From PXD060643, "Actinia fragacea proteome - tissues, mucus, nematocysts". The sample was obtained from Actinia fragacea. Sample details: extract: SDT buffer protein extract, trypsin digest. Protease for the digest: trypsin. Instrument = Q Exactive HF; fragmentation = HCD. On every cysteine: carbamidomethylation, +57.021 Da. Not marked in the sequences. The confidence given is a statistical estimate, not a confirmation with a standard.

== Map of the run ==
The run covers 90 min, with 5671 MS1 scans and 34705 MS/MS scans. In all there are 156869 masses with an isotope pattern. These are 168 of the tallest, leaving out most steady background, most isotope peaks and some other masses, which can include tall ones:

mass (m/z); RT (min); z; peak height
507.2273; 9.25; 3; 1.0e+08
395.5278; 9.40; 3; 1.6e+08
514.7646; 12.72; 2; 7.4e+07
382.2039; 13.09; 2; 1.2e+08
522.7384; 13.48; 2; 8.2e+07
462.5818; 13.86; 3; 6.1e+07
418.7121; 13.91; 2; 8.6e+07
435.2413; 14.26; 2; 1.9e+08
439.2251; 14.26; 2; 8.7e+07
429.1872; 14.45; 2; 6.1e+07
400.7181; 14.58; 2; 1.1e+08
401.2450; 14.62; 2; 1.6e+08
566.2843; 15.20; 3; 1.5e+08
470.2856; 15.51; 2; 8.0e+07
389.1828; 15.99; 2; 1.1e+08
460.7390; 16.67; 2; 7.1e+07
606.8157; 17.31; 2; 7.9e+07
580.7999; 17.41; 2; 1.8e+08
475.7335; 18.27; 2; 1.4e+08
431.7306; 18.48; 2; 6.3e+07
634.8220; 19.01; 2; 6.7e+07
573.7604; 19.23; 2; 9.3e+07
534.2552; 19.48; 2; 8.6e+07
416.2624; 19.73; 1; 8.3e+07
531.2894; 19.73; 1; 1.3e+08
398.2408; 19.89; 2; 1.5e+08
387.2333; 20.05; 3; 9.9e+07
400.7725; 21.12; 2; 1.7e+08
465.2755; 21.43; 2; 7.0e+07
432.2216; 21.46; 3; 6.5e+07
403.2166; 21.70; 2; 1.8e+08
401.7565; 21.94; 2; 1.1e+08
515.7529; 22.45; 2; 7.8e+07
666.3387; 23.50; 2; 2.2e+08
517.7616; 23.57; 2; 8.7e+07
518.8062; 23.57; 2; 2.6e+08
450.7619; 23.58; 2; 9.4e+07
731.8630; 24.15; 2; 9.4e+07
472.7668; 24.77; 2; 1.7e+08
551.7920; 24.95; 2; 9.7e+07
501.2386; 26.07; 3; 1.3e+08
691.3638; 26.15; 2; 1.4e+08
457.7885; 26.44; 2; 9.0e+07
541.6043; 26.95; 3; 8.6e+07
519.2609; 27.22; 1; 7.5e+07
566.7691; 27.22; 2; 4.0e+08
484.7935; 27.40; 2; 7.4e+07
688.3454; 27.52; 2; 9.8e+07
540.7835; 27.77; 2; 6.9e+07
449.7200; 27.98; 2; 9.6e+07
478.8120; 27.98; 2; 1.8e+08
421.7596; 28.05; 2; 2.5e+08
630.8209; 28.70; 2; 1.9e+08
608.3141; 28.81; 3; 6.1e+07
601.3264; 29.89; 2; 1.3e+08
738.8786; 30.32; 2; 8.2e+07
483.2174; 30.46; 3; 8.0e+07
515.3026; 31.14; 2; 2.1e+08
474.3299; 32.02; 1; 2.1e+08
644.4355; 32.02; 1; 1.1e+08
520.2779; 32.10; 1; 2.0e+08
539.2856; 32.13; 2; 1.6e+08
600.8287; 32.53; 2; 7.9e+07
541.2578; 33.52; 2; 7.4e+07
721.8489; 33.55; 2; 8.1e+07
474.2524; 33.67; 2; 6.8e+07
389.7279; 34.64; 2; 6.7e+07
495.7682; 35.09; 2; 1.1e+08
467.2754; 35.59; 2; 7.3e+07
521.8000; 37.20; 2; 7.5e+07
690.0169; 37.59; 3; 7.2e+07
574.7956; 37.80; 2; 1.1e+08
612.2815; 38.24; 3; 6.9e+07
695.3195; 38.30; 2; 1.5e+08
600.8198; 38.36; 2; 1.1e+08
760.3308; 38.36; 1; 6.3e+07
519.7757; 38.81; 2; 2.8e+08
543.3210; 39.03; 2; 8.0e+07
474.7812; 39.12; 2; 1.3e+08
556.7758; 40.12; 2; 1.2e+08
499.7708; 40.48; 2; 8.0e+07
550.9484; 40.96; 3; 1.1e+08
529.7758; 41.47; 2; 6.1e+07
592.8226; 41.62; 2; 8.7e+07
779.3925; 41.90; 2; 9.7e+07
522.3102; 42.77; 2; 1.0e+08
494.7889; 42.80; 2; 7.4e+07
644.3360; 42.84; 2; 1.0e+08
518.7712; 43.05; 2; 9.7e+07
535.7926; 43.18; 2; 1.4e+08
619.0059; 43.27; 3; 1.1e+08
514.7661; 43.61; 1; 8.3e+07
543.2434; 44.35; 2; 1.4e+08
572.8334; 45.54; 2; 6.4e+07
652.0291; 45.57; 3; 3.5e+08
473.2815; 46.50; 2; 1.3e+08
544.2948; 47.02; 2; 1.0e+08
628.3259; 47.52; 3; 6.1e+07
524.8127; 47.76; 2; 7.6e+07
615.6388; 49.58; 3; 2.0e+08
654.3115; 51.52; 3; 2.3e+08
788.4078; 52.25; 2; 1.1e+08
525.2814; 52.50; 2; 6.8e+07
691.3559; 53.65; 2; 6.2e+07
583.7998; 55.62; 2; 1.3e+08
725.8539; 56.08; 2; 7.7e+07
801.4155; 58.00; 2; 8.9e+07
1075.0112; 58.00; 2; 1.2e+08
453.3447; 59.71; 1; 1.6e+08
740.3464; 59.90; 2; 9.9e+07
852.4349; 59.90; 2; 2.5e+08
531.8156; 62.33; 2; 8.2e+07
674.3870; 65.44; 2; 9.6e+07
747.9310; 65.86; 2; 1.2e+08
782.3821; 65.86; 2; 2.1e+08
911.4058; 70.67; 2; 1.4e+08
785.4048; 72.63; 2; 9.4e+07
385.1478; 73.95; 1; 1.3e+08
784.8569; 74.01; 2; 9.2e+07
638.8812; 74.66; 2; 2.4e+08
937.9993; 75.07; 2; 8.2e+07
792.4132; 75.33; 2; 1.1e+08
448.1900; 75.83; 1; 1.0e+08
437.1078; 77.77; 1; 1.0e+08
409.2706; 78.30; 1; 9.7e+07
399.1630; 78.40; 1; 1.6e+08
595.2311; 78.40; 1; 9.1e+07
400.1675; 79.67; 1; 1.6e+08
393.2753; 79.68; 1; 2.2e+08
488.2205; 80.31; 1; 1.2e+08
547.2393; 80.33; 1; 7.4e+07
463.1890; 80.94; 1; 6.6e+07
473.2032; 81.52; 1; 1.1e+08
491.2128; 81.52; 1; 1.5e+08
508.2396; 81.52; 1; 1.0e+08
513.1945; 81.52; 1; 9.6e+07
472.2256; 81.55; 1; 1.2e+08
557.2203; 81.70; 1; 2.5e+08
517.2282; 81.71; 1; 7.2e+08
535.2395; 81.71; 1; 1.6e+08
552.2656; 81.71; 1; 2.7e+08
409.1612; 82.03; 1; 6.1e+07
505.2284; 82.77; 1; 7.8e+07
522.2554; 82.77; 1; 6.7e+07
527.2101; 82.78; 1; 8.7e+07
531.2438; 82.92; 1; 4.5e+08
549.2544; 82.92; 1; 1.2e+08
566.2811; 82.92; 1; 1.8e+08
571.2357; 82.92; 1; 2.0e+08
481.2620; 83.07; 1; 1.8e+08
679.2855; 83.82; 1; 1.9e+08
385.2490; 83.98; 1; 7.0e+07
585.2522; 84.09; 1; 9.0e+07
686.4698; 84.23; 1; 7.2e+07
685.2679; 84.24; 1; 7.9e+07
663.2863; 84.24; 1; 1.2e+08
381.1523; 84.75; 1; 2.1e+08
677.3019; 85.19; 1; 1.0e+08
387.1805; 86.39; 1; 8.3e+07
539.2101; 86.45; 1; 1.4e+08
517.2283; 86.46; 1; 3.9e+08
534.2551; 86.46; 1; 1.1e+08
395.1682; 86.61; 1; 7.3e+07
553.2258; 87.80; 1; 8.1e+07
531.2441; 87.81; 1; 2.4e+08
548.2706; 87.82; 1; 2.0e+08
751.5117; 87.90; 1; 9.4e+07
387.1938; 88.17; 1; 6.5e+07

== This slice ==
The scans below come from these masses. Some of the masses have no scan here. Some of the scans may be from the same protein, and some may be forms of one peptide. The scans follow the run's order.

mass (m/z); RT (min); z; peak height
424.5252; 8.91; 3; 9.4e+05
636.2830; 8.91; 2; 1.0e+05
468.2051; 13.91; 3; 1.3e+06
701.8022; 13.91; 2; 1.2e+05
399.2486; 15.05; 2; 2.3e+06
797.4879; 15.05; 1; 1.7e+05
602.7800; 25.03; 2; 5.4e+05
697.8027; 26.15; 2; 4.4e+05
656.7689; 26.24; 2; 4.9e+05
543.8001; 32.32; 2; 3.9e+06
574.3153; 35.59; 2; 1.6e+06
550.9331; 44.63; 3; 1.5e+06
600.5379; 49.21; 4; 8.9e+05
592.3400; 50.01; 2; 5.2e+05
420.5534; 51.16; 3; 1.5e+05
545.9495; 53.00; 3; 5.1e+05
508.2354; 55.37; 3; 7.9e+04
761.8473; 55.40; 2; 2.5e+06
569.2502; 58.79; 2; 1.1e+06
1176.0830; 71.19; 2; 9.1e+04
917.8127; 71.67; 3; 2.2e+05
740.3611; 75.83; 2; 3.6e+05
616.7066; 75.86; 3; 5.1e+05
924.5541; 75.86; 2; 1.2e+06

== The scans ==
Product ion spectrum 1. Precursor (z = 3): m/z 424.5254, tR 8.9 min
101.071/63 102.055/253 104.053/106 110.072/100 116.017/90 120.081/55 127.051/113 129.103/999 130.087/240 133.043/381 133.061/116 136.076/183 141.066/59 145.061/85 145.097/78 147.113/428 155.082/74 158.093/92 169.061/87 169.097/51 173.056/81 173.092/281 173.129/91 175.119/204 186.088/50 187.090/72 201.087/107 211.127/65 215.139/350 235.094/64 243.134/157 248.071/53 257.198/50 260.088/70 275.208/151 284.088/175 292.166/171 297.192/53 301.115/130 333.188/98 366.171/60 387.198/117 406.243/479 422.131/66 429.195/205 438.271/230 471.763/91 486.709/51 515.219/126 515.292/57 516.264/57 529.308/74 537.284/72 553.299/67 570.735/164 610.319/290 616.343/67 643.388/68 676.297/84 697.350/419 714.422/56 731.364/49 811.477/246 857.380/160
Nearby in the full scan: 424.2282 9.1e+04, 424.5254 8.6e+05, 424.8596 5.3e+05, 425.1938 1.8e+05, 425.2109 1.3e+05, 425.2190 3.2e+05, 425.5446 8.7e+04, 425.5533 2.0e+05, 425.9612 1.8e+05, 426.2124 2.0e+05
Peptide: IEGDCSGDYKK
Estimated probability: 99%
Source protein: Annexin (LOC116308481, A0A6P8JAL5, Actinia tenebrosa)
Matched peaks: 102.055: imm E, 129.103: y_1-18, 130.087: y_1-17, 133.043: imm C(cam), 136.076: imm Y, 147.113: y_1, 211.127: y_3-17(2+), 215.139: a_2, 243.134: b_2, 257.198: y_2-18, 260.088: internal SGD, 275.208: y_2, 429.195: y_7(2+), 438.271: y_3, 486.709: y_8(2+), 515.219: y_9(2+), 553.299: y_4, 570.735: y_10-18(2+), 610.319: y_5, 697.350: y_6, 857.380: y_7

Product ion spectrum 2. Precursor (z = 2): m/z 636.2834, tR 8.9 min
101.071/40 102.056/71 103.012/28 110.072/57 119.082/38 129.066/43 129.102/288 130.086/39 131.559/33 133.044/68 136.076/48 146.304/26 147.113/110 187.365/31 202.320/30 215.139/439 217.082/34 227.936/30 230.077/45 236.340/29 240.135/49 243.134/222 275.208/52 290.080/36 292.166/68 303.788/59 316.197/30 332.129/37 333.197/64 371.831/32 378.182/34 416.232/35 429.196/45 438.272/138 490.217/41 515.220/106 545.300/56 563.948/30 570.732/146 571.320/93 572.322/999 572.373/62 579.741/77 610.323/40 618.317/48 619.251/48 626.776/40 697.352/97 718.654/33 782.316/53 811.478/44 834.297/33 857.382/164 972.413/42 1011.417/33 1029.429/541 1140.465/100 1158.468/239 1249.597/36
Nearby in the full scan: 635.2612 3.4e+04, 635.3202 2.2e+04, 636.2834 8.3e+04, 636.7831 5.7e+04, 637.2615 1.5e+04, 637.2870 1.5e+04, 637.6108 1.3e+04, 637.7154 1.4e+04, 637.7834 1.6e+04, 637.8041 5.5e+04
Same neutral mass as scan 1, in a different charge state and at about the same time. The peaks in common include scan 1's y_1, y_2, y_3, y_5, y_6, y_7, y_7(2+) and y_9(2+).
Peptide: IEGDCSGDYKK
Estimated probability: 99%
Source protein: Annexin (LOC116308481, A0A6P8JAL5, Actinia tenebrosa)
Matched peaks: 102.056: imm E, 129.102: y_1-18, 130.086: y_1-17, 133.044: imm C(cam), 136.076: imm Y, 147.113: y_1, 215.139: a_2, 243.134: b_2, 275.208: y_2, 292.166: internal YK, 429.196: y_7(2+), 438.272: y_3, 515.220: y_9(2+), 570.732: y_10-18(2+), 579.741: y_10(2+), 610.323: y_5, 697.352: y_6, 834.297: b_8, 857.382: y_7, 972.413: y_8, 1011.417: y_9-18, 1029.429: y_9, 1140.465: y_10-18, 1158.468: y_10

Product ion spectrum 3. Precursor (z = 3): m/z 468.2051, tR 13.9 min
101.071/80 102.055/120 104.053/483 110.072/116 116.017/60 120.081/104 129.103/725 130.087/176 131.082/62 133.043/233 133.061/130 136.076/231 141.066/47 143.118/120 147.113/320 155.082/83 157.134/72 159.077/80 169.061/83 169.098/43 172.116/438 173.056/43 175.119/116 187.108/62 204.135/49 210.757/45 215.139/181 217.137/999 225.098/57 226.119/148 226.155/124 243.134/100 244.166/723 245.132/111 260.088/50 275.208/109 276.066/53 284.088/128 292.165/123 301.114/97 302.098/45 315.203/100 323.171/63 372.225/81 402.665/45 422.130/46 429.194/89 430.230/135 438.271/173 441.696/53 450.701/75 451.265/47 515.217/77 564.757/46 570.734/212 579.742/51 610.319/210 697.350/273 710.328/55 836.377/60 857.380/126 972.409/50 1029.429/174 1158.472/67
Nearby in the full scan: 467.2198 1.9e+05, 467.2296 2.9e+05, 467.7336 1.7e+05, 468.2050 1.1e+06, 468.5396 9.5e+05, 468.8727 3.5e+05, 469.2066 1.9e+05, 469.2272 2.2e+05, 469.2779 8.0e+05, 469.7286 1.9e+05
Against scan 1, this peptide measures about 131.04 Da heavier. Recurring here: scan 1's y_1, y_2, y_3, y_5, y_6, y_7, y_7(2+) and y_9(2+).
Peptide: MIEGDCSGDYKK
Estimated probability: 99%
Source protein: Annexin (LOC116308481, A0A6P8JAL5, Actinia tenebrosa)
Matched peaks: 102.055: imm E, 104.053: imm M, 129.103: y_1-18, 130.087: y_1-17, 133.043: imm C(cam), 136.076: imm Y, 147.113: y_1, 173.056: internal GD, 215.139: internal IE-28, 217.137: a_2, 243.134: internal IE, 245.132: b_2, 260.088: internal SGD, 275.208: y_2, 276.066: internal DC, 284.088: internal EGD-18, 292.165: internal YK, 302.098: internal EGD, 429.194: y_7(2+), 438.271: y_3, 515.217: y_9(2+), 570.734: y_10-18(2+), 579.742: y_10(2+), 610.319: y_5, 697.350: y_6, 857.380: y_7, 972.409: y_8, 1029.429: y_9, 1158.472: y_10

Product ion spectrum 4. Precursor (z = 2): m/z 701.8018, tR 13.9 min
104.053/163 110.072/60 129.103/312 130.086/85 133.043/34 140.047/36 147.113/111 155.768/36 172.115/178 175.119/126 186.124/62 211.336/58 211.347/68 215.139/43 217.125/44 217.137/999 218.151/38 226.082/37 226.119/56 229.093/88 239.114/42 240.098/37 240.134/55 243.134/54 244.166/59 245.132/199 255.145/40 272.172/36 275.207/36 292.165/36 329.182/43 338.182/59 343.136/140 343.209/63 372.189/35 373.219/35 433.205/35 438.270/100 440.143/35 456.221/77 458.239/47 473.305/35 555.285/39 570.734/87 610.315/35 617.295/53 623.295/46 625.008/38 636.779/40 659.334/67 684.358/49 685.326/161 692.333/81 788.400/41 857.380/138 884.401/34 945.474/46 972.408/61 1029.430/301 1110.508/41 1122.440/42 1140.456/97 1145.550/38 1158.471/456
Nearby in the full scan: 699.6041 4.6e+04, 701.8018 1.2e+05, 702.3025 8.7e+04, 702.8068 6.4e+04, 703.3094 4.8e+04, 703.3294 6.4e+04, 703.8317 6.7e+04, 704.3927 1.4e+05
Same neutral mass as scan 3, in a different charge state and at about the same time. The peaks in common include scan 3's y_1, y_2, y_3, y_5, y_7, y_8, y_9 and y_10.
Peptide: MIEGDCSGDYKK
Estimated probability: 99%
Source protein: Annexin (LOC116308481, A0A6P8JAL5, Actinia tenebrosa)
Matched peaks: 104.053: imm M, 129.103: y_1-18, 130.086: y_1-17, 133.043: imm C(cam), 147.113: y_1, 215.139: internal IE-28, 217.137: a_2, 243.134: internal IE, 245.132: b_2, 275.207: y_2, 292.165: internal YK, 438.270: y_3, 570.734: y_10-18(2+), 610.315: y_5, 857.380: y_7, 972.408: y_8, 1029.430: y_9, 1140.456: y_10-18, 1158.471: y_10

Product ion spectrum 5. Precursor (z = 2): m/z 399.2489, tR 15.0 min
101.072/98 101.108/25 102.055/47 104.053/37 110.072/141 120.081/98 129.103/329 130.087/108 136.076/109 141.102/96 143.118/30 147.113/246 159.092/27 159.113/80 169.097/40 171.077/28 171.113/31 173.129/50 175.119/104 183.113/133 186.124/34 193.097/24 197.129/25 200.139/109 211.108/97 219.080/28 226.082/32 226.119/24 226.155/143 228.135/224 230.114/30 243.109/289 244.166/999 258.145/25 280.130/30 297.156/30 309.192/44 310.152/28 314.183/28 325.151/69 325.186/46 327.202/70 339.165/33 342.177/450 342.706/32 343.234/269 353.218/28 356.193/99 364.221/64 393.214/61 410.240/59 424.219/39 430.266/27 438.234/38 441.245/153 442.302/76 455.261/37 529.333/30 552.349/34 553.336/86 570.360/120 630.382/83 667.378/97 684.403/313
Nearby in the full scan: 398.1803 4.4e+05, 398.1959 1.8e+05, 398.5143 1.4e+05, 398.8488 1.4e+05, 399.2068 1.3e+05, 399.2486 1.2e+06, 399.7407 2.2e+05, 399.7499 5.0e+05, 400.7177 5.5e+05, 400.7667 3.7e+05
Peptide: INQVVPK
Estimated probability: 99%
Source protein: Neprilysin-like (LOC116290885, A0A6P8HBR9, Actinia tenebrosa)
Matched peaks: 101.072: imm Q, 101.108: imm K, 129.103: y_1-18, 130.087: y_1-17, 147.113: y_1, 197.129: internal VP, 200.139: a_2, 211.108: b_2-17, 226.155: y_2-18, 228.135: b_2, 243.109: internal NQ, 244.166: y_2, 327.202: internal QVV, 339.165: b_3-17, 342.177: internal NQV, 342.706: y_6(2+), 343.234: y_3, 356.193: b_3, 438.234: b_4-17, 441.245: internal NQVV, 442.302: y_4, 455.261: b_4, 553.336: y_5-17, 570.360: y_5, 667.378: y_6-17, 684.403: y_6

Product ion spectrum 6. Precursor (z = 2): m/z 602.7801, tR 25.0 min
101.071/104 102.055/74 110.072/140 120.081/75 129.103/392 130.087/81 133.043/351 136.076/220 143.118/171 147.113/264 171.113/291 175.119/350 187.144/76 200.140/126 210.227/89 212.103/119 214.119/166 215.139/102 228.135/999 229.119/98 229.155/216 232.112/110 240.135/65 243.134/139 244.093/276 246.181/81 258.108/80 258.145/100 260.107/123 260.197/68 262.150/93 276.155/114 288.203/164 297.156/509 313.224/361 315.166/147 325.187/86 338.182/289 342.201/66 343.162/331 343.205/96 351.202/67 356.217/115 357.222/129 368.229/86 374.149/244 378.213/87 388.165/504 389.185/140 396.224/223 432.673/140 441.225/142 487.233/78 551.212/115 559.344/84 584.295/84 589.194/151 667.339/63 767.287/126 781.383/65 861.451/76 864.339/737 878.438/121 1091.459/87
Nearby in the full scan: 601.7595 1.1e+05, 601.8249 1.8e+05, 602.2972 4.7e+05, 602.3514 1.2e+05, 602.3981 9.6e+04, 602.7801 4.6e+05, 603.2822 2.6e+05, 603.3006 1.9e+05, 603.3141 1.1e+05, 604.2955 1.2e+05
Peptide: IGGLPSECDEK
Estimated probability: 99%
Source protein: RNA-binding motif protein, X chromosome-like (LOC116299044, A0A6P8I4P2, Actinia tenebrosa)
Matched peaks: 102.055: imm E, 129.103: y_1-18, 130.087: y_1-17, 133.043: imm C(cam), 143.118: a_2, 147.113: y_1, 171.113: b_2, 200.140: a_3, 228.135: b_3, 258.145: y_2-18, 276.155: y_2, 325.187: internal GGLP, 432.673: y_7(2+), 551.212: y_4, 589.194: internal PSECD, 767.287: y_6, 864.339: y_7, 1091.459: y_10

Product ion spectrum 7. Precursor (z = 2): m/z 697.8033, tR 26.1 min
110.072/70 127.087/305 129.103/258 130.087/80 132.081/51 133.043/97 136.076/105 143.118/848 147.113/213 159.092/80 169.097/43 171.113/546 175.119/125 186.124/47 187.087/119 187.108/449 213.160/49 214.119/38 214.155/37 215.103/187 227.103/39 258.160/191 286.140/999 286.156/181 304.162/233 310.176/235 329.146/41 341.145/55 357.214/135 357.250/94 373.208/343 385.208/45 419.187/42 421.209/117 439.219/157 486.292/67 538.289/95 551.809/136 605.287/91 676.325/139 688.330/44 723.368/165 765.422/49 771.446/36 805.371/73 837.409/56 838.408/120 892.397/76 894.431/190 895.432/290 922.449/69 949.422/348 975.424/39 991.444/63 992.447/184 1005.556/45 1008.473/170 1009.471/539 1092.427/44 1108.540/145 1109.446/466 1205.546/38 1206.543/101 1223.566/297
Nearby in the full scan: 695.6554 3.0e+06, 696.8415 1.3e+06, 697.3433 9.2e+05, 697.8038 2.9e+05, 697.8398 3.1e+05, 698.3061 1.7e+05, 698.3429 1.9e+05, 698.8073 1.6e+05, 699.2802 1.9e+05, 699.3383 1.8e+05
Peptide: VWCGSEASVDER
Estimated probability: 99%
Source protein: Gelsolin-like protein 1 isoform X1 (LOC116300252, A0A6P8IE70, Actinia tenebrosa)
Matched peaks: 133.043: imm C(cam), 159.092: imm W, 175.119: y_1, 258.160: a_2, 286.156: b_2, 304.162: y_2, 419.187: y_3, 605.287: y_5, 676.325: y_6, 805.371: y_7, 892.397: y_8, 949.422: y_9, 1092.427: y_10-17, 1109.446: y_10

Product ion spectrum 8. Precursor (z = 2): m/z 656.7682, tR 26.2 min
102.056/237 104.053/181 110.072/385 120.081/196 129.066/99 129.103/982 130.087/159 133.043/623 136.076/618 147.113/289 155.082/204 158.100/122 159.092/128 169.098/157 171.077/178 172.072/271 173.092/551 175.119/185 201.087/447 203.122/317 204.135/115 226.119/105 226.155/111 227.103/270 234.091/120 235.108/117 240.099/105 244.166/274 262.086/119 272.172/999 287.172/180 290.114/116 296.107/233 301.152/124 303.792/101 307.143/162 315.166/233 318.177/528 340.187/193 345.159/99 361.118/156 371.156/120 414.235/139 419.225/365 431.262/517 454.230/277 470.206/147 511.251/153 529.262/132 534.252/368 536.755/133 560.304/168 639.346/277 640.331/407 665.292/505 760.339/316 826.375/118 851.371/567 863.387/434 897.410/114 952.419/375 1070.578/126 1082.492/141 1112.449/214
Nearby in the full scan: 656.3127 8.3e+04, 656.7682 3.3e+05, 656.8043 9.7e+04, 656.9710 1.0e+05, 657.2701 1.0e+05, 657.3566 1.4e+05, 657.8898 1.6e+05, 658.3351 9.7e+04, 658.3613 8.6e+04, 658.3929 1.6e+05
Peptide: AECTWMDGNTK
Estimated probability: 99%
Source protein: Neprilysin-like (LOC116290885, A0A6P8HBR9, Actinia tenebrosa)
Matched peaks: 102.056: imm E, 104.053: imm M, 129.103: y_1-18, 130.087: y_1-17, 133.043: imm C(cam), 147.113: y_1, 159.092: imm W, 173.092: a_2, 201.087: b_2, 361.118: b_3, 419.225: y_4, 534.252: y_5, 665.292: y_6, 851.371: y_7, 952.419: y_8, 1112.449: y_9

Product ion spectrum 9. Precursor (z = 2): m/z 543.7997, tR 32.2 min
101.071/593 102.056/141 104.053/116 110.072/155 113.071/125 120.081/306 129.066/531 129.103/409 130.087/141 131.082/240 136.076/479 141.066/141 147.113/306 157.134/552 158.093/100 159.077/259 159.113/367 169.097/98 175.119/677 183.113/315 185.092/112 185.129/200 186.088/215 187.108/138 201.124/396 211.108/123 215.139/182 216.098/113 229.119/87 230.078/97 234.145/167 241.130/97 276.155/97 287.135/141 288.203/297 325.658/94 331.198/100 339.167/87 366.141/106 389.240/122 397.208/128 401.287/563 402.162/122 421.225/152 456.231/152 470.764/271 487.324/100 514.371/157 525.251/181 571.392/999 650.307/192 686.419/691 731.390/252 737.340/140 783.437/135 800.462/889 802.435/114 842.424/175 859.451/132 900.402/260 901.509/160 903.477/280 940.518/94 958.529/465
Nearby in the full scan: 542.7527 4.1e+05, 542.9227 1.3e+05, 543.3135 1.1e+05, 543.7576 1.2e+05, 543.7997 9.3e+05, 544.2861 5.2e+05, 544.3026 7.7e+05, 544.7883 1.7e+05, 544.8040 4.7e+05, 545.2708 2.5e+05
Peptide: GAGTNDGLLIR
Estimated probability: 99%
Source protein: Annexin (LOC116308481, A0A6P8JAL5, Actinia tenebrosa)
Matched peaks: 101.071: a_2, 129.066: b_2, 131.082: internal GT-28, 141.066: internal GT-18, 158.093: a_3, 159.077: internal GT, 175.119: y_1, 186.088: b_3, 216.098: internal TN, 230.078: internal ND, 287.135: b_4, 288.203: y_2, 401.287: y_3, 470.764: y_9-18(2+), 514.371: y_4, 571.392: y_5, 686.419: y_6, 783.437: y_7-17, 800.462: y_7, 901.509: y_8, 940.518: y_9-18, 958.529: y_9

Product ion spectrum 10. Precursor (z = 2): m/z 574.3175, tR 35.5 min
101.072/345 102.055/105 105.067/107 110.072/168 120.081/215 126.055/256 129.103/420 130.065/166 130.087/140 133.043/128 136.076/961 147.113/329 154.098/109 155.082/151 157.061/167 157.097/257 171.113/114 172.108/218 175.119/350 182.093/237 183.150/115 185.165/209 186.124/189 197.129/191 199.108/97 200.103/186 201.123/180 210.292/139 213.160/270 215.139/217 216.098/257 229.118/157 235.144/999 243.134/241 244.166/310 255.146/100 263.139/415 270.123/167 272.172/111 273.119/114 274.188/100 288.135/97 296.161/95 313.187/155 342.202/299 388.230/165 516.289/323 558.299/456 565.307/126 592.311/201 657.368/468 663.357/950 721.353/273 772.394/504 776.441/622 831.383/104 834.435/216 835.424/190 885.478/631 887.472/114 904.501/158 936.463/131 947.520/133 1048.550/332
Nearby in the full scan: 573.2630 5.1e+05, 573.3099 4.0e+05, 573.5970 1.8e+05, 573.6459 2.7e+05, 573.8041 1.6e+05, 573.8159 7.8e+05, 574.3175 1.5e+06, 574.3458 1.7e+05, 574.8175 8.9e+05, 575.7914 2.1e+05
Peptide: VGSQLFQNVR
Estimated probability: 99%
Source protein: Neprilysin-like (LOC116290885, A0A6P8HBR9, Actinia tenebrosa)
Matched peaks: 101.072: imm Q, 120.081: imm F, 129.103: a_2, 157.097: b_2, 175.119: y_1, 273.119: internal GSQ, 274.188: y_2, 388.230: y_3, 516.289: y_4, 565.307: precursor-18(2+), 663.357: y_5, 776.441: y_6, 887.472: y_7-17, 904.501: y_7, 1048.550: y_9

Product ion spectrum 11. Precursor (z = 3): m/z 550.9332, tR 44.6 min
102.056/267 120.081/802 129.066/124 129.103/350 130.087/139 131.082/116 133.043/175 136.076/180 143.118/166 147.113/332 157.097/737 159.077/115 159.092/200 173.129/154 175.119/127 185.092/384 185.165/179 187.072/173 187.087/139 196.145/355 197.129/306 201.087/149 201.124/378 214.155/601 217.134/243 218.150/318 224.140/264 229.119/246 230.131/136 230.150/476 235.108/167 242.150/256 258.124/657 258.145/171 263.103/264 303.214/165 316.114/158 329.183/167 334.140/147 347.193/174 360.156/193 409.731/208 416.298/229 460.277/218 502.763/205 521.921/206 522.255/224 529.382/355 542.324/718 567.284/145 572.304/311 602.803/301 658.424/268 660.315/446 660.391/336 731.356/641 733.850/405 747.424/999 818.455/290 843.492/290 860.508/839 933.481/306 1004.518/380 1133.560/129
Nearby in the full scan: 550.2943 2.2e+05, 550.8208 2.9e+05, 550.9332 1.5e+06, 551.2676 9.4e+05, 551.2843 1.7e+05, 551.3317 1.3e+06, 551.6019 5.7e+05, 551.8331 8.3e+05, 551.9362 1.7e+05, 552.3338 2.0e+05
Peptide: SPFDAEADCELLRK
Estimated probability: 99%
Source protein: Annexin (LOC116308481, A0A6P8JAL5, Actinia tenebrosa)
Matched peaks: 102.056: imm E, 120.081: imm F, 129.103: y_1-18, 130.087: y_1-17, 133.043: imm C(cam), 147.113: y_1, 157.097: a_2, 185.092: b_2, 303.214: y_2, 316.114: internal DAE, 334.140: internal FDA, 360.156: internal PFD, 409.731: y_6(2+), 416.298: y_3, 502.763: y_8(2+), 521.921: y_13(3+), 522.255: y_13(3+) iso1, 529.382: y_4, 567.284: y_9(2+), 602.803: y_10(2+), 658.424: y_5, 660.315: y_11(2+), 733.850: y_12(2+), 818.455: y_6, 933.481: y_7, 1004.518: y_8, 1133.560: y_9

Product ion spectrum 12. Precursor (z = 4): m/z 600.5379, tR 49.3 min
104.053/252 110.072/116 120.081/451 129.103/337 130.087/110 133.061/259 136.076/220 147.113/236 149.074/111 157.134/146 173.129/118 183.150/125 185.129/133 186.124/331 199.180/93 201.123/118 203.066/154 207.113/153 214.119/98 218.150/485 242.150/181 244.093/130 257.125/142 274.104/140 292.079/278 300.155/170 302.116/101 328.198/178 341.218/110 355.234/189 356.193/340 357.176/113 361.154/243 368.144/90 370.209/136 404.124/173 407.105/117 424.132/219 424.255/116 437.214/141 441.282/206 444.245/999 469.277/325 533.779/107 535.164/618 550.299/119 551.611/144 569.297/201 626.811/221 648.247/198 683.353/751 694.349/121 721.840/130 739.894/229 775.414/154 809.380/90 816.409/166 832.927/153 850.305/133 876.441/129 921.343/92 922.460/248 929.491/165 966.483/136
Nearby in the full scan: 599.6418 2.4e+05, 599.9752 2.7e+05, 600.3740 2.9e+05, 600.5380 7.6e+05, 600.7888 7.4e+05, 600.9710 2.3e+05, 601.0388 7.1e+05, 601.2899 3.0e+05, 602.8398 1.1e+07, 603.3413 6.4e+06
Peptide: unknown

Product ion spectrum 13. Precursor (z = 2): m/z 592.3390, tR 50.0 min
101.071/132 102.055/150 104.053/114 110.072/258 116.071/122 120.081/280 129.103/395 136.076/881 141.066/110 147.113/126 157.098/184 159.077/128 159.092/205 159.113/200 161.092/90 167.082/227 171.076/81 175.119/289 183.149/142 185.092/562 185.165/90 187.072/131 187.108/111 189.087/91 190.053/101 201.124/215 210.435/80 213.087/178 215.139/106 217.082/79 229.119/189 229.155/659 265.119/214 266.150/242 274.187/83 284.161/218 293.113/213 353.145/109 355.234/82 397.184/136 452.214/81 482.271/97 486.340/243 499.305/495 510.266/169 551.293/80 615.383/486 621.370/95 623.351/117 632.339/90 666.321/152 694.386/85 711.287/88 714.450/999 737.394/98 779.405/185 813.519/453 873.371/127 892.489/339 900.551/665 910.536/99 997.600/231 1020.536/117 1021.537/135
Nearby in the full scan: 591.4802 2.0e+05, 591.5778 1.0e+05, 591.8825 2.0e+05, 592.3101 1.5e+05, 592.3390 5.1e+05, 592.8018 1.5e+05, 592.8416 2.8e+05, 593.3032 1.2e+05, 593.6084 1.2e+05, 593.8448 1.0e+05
Peptide: ADPSVVEVIVR
Estimated probability: 99%
Source protein: Acetyl-coenzyme A synthetase (LOC116287700, A0A6P8H1G6, Actinia tenebrosa)
Matched peaks: 102.055: imm E, 159.077: a_2, 175.119: y_1, 187.072: b_2, 266.150: internal PSV-18, 274.187: y_2, 284.161: internal PSV, 353.145: b_4-18, 452.214: b_5-18, 486.340: y_4, 499.305: y_9(2+), 615.383: y_5, 714.450: y_6, 813.519: y_7, 900.551: y_8, 997.600: y_9

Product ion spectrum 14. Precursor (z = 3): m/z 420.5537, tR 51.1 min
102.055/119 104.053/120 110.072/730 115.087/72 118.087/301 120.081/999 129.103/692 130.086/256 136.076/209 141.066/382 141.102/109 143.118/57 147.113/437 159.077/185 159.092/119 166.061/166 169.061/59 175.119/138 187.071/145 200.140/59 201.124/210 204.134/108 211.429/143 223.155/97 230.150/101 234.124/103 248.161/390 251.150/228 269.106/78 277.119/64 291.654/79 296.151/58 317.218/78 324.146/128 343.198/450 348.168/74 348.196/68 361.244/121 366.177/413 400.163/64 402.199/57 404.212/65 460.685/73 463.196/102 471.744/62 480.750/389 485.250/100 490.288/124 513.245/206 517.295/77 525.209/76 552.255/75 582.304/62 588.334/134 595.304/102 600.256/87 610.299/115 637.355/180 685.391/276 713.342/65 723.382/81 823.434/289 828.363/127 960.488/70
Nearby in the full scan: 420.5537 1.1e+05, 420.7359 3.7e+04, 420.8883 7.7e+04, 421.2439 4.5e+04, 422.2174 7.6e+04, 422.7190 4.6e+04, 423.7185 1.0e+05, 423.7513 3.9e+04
Peptide: ADIHWFEITK
Estimated probability: 99%
Source protein: Protein piccolo-like (LOC116297706, A0A6P8HZQ0, Actinia tenebrosa)
Matched peaks: 102.055: imm E, 110.072: imm H, 120.081: imm F, 129.103: y_1-18, 130.086: y_1-17, 147.113: y_1, 159.077: a_2, 159.092: imm W, 169.061: b_2-18, 187.071: b_2, 223.155: internal IH-28, 230.150: y_2-18, 248.161: y_2, 251.150: internal IH, 277.119: internal FE, 296.151: internal HW-28, 324.146: internal HW, 361.244: y_3, 366.177: internal DIH, 463.196: internal WFE, 471.744: y_7-18(2+), 480.750: y_7(2+), 490.288: y_4, 552.255: internal DIHW, 600.256: internal HWFE, 637.355: y_5, 823.434: y_6, 960.488: y_7

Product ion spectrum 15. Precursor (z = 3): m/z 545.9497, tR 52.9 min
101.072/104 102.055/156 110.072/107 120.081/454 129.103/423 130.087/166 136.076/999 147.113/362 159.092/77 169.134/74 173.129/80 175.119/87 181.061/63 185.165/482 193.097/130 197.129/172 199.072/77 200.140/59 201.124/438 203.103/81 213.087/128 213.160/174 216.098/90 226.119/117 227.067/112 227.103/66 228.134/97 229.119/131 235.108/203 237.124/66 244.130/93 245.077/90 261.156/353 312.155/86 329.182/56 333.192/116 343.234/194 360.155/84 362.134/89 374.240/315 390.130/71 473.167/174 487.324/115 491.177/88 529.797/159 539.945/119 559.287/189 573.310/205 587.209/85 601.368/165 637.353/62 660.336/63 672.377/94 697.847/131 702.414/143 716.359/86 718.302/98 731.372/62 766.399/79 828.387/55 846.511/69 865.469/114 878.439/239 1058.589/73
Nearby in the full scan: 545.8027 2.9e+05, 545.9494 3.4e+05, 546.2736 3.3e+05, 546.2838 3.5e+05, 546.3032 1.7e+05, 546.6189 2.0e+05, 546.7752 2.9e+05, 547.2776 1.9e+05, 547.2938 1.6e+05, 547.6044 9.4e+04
Peptide: EDIGYPDFIKDPVK
Estimated probability: 90%
Source protein: Neprilysin-like (LOC116290885, A0A6P8HBR9, Actinia tenebrosa)
Matched peaks: 102.055: a_1, 120.081: imm F, 129.103: y_1-18, 130.087: y_1-17, 136.076: imm Y, 147.113: y_1, 227.067: b_2-18, 245.077: b_2, 312.155: internal DPV, 343.234: y_3, 360.155: internal PDF, 529.797: y_9(2+), 539.945: precursor-18(3+), 716.359: internal PDFIKD, 846.511: y_7, 1058.589: y_9

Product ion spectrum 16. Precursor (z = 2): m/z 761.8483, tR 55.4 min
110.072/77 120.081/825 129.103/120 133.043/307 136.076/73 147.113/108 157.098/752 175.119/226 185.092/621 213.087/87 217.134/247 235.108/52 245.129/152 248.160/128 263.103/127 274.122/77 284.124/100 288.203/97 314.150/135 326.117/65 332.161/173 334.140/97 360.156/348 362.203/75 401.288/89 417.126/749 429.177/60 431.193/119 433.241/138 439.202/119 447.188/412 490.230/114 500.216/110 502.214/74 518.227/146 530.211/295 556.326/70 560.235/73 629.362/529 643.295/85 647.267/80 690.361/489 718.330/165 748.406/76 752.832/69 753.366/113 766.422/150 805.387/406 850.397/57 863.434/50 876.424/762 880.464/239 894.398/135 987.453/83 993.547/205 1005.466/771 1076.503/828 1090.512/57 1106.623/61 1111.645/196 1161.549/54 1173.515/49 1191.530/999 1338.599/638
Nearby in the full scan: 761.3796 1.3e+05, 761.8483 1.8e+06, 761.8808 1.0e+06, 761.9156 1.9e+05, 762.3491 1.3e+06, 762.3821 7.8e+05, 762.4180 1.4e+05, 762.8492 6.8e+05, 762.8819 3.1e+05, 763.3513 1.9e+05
Compared with scan 11, this peptide measures about 128.10 Da lighter. Recurring here: that scan's b_2. Moved by the same mass: scan 11's y_2 to 175.119 (y_1 here), y_3 to 288.203 (y_2 here), y_4 to 401.288 (y_3 here), y_6 to 690.361 (y_5 here), y_7 to 805.387 (y_6 here).
Peptide: SPFDAEADCELLR
Estimated probability: 99%
Source protein: Annexin (LOC116308481, A0A6P8JAL5, Actinia tenebrosa)
Matched peaks: 120.081: imm F, 133.043: imm C(cam), 157.098: a_2, 175.119: y_1, 185.092: b_2, 217.134: internal PF-28, 235.108: internal FD-28, 245.129: internal PF, 263.103: internal FD, 288.203: y_2, 314.150: b_3-18, 332.161: b_3, 334.140: internal FDA, 360.156: internal PFD, 401.288: y_3, 429.177: b_4-18, 431.193: internal PFDA, 447.188: b_4, 490.230: a_5, 500.216: b_5-18, 518.227: b_5, 560.235: internal PFDAE, 647.267: b_6, 690.361: y_5, 718.330: y_12(2+), 805.387: y_6, 876.424: y_7, 987.453: y_8-18, 1005.466: y_8, 1076.503: y_9, 1173.515: y_10-18, 1191.530: y_10, 1338.599: y_11

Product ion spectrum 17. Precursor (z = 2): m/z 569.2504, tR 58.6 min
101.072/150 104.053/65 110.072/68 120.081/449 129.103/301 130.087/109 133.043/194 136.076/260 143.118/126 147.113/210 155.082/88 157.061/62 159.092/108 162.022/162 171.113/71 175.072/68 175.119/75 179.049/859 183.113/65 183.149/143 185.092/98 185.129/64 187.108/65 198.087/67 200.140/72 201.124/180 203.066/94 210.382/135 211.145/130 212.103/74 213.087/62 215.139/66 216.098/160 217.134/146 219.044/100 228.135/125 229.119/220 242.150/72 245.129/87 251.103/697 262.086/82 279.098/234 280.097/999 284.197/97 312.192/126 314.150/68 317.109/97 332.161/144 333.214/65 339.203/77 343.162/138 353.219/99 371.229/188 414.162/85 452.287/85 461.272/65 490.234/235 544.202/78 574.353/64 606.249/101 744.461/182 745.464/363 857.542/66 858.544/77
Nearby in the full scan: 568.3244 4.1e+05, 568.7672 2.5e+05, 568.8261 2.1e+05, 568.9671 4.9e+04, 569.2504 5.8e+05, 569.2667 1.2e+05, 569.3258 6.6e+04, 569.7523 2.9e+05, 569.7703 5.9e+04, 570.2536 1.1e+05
Peptide: SDNPFSPITC
Estimated probability: 99%
Source protein: Gelsolin-like protein 1 isoform X1 (LOC116300252, A0A6P8IE70, Actinia tenebrosa)
Matched peaks: 120.081: imm F, 133.043: imm C(cam), 175.072: a_2, 179.049: y_1, 203.066: b_2, 262.086: y_2-18, 280.097: y_2, 312.192: internal PIT, 314.150: internal PFS-18, 317.109: b_3, 332.161: internal PFS, 414.162: b_4, 490.234: y_4, 544.202: b_5-17

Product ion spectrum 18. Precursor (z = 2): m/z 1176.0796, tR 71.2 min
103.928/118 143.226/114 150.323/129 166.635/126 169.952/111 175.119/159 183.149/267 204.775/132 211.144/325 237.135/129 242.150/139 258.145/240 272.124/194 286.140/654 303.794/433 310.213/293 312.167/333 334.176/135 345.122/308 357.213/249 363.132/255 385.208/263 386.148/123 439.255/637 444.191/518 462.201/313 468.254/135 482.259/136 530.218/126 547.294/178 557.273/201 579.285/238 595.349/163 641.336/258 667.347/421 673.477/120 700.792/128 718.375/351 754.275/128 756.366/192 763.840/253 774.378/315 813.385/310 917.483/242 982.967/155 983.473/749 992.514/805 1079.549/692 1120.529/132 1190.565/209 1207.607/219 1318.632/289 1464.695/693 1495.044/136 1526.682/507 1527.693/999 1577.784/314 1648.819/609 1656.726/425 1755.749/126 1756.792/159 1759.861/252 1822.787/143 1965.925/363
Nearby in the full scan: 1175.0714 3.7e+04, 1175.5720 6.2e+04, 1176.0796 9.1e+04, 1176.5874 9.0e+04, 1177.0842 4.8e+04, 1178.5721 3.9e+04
Peptide: TCTVLQAIEQQSPDIAQGVHVG
Estimated probability: 90%
Source protein: S-adenosylmethionine synthase (LOC116303935, A0A6P8IT12, Actinia tenebrosa)
Matched peaks: 312.167: y_3, 345.122: b_3-18, 363.132: b_3, 444.191: b_4-18, 462.201: b_4, 468.254: y_5, 557.273: b_5-18, 579.285: y_6-17, 667.347: y_7, 756.366: b_7-18, 774.378: b_7, 992.514: y_10, 1079.549: y_11, 1190.565: y_12-17, 1207.607: y_12, 1318.632: y_13-17, 1464.695: y_14, 1577.784: y_15, 1648.819: y_16, 1759.861: y_17-17

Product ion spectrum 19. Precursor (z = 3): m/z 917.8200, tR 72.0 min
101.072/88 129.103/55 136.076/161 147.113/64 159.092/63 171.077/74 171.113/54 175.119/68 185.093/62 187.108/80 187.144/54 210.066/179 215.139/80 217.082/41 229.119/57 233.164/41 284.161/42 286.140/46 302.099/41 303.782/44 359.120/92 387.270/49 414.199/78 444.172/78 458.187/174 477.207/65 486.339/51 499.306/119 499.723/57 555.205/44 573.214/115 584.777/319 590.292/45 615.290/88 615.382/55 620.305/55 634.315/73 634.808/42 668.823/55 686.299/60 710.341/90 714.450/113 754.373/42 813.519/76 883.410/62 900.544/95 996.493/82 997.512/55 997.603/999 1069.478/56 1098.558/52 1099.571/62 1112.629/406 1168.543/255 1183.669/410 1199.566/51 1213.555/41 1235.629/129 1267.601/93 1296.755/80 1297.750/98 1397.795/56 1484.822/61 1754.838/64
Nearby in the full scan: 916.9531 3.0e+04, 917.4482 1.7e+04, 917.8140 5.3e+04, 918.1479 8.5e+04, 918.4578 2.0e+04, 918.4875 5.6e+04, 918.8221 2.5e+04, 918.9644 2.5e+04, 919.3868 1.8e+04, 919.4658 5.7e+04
Against scan 13, the neutral mass is about 1567.77 Da heavier. Recurring here: scan 13's y_1, y_4, y_5, y_6, y_7, y_8, y_9 and y_9(2+). Shifted by that mass: that scan's b_2 to 1754.838 (b_17 here).
Peptide: VAQDKPDELGDVSTLADPSVVEVIVR
Estimated probability: 99%
Source protein: Acetyl-coenzyme A synthetase (LOC116287700, A0A6P8H1G6, Actinia tenebrosa)
Matched peaks: 101.072: imm Q, 171.113: b_2, 175.119: y_1, 185.093: internal PS, 187.108: internal VS, 187.144: internal TL-28, 215.139: internal TL, 229.119: internal VE, 284.161: internal PSV, 286.140: internal LGD, 387.270: y_3, 414.199: b_4, 486.339: y_4, 499.306: y_9(2+), 584.777: b_11(2+), 615.382: y_5, 634.315: b_12(2+), 668.823: b_13-18(2+), 714.450: y_6, 754.373: b_7, 813.519: y_7, 883.410: b_8, 900.544: y_8, 996.493: b_9, 997.603: y_9, 1112.629: y_10, 1168.543: b_11, 1183.669: y_11, 1267.601: b_12, 1296.755: y_12, 1297.750: y_12 iso1, 1397.795: y_13, 1484.822: y_14, 1754.838: b_17

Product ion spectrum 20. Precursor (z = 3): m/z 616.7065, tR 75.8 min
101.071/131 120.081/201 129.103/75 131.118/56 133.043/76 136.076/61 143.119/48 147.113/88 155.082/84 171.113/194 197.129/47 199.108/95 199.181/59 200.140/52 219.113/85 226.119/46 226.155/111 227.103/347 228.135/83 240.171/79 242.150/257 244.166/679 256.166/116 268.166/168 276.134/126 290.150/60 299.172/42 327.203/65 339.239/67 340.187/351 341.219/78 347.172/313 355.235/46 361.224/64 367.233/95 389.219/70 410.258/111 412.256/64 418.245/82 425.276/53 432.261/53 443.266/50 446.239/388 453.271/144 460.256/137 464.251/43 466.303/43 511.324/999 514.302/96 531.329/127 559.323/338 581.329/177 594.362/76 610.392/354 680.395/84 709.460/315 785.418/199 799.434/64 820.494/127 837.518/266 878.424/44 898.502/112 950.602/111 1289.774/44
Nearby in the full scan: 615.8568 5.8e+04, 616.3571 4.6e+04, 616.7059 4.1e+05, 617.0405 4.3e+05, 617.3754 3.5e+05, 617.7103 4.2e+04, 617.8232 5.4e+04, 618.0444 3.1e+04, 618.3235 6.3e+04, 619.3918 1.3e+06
Peptide: IGAFAVPEIIQVVPGLPK
Estimated probability: 99%
Source protein: Acetyl-coenzyme A synthetase (LOC116287700, A0A6P8H1G6, Actinia tenebrosa)
Matched peaks: 101.071: imm Q, 120.081: imm F, 129.103: y_1-18, 143.119: a_2, 147.113: y_1, 155.082: internal PG, 171.113: b_2, 197.129: internal VP, 199.108: internal PE-28, 200.140: internal QV-28, 219.113: internal AF, 226.155: y_2-18, 227.103: internal PE, 228.135: internal QV, 242.150: b_3, 244.166: y_2, 256.166: y_5(2+), 268.166: internal AVP, 276.134: internal GAF, 290.150: internal AFA, 327.203: internal QVV, 339.239: y_3-18, 340.187: internal PEI, 341.219: internal IQV, 347.172: internal GAFA, 355.235: y_7(2+), 361.224: a_4, 367.233: internal VPGL, 389.219: b_4, 432.261: a_5, 453.271: internal PEII, 460.256: b_5, 511.324: y_5, 531.329: a_6, 559.323: b_6, 581.329: internal PEIIQ, 610.392: y_6, 680.395: internal PEIIQV, 709.460: y_7, 785.418: b_8, 820.494: y_8-17, 837.518: y_8, 898.502: b_9, 950.602: y_9, 1289.774: y_12

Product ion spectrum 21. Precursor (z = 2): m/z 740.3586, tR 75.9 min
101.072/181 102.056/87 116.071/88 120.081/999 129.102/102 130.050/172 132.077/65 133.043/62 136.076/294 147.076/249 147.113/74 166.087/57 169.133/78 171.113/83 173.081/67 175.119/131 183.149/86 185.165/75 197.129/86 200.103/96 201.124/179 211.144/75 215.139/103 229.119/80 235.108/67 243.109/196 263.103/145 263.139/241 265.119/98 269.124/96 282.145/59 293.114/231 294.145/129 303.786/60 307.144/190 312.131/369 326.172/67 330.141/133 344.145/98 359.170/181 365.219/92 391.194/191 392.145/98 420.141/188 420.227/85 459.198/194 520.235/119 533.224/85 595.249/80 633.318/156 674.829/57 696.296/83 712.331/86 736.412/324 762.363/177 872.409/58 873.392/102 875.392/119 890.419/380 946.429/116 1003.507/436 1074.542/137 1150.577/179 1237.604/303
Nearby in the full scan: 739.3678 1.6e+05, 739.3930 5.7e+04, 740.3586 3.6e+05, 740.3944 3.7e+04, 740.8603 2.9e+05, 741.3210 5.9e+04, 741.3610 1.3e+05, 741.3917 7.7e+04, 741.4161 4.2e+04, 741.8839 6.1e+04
Peptide: [+43.0058]-AQSFIQELESER
Estimated probability: 90%
Source protein: Gelsolin-like protein 1 isoform X1 (LOC116300252, A0A6P8IE70, Actinia tenebrosa)
Matched peaks: 101.072: imm Q, 102.056: imm E, 120.081: imm F, 175.119: y_1, 235.108: internal SF, 243.109: b_2, 312.131: b_3-18, 330.141: b_3, 391.194: y_3, 459.198: b_4-18, 520.235: y_4, 633.318: y_5, 674.829: y_11-17(2+), 762.363: y_6, 872.409: y_7-18, 873.392: y_7-17, 890.419: y_7, 1003.507: y_8, 1150.577: y_9, 1237.604: y_10

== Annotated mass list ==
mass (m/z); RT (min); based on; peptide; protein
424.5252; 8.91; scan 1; IEGDCSGDYKK; Annexin (A0A6P8JAL5)
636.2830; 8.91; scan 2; IEGDCSGDYKK; Annexin (A0A6P8JAL5)
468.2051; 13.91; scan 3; MIEGDCSGDYKK; Annexin (A0A6P8JAL5)
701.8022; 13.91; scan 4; MIEGDCSGDYKK; Annexin (A0A6P8JAL5)
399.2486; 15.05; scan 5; INQVVPK; Neprilysin-like (A0A6P8HBR9)
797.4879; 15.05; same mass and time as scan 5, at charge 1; INQVVPK; Neprilysin-like (A0A6P8HBR9)
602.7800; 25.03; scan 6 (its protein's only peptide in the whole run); IGGLPSECDEK; RNA-binding motif protein, X chromosome-like (A0A6P8I4P2) (rests on one peptide)
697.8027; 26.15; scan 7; VWCGSEASVDER; Gelsolin-like protein 1 isoform X1 (A0A6P8IE70)
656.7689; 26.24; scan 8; AECTWMDGNTK; Neprilysin-like (A0A6P8HBR9)
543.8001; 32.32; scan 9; GAGTNDGLLIR; Annexin (A0A6P8JAL5)
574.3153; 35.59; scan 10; VGSQLFQNVR; Neprilysin-like (A0A6P8HBR9)
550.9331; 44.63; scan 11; SPFDAEADCELLRK; Annexin (A0A6P8JAL5)
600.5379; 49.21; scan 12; no label; -
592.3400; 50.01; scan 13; ADPSVVEVIVR; Acetyl-coenzyme A synthetase (A0A6P8H1G6)
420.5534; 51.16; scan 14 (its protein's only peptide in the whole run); ADIHWFEITK; Protein piccolo-like (A0A6P8HZQ0) (rests on one peptide)
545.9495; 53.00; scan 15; EDIGYPDFIKDPVK; Neprilysin-like (A0A6P8HBR9)
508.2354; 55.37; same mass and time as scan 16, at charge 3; SPFDAEADCELLR; Annexin (A0A6P8JAL5)
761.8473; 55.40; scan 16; SPFDAEADCELLR; Annexin (A0A6P8JAL5)
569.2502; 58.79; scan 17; SDNPFSPITC; Gelsolin-like protein 1 isoform X1 (A0A6P8IE70)
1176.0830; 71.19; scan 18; TCTVLQAIEQQSPDIAQGVHVG; S-adenosylmethionine synthase (A0A6P8IT12)
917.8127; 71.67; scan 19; VAQDKPDELGDVSTLADPSVVEVIVR; Acetyl-coenzyme A synthetase (A0A6P8H1G6)
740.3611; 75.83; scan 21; [+43.0058]-AQSFIQELESER; Gelsolin-like protein 1 isoform X1 (A0A6P8IE70)
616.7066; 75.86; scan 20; IGAFAVPEIIQVVPGLPK; Acetyl-coenzyme A synthetase (A0A6P8H1G6)
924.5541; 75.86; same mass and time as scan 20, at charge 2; IGAFAVPEIIQVVPGLPK; Acetyl-coenzyme A synthetase (A0A6P8H1G6)

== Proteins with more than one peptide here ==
- Scans 1, 2, 3, 4, 9, 11 and 16: 5 peptides of Annexin (LOC116308481, A0A6P8JAL5, Actinia tenebrosa). These scans cover residues 225-238, 473-483 and 511-522 of its 531 residues.
- Scans 5, 8, 10 and 15: 4 peptides of Neprilysin-like (LOC116290885, A0A6P8HBR9, Actinia tenebrosa). These scans cover residues 203-209, 474-484, 496-509 and 519-528 of its 763 residues.
- Scans 7, 17 and 21: 3 peptides of Gelsolin-like protein 1 isoform X1 (LOC116300252, A0A6P8IE70, Actinia tenebrosa). These scans cover residues 221-232, 321-332 and 346-355 of its 369 residues.
- Scans 13, 19 and 20: 3 peptides of Acetyl-coenzyme A synthetase (LOC116287700, A0A6P8H1G6, Actinia tenebrosa). These scans cover residues 606-623 and 637-662 of its 677 residues.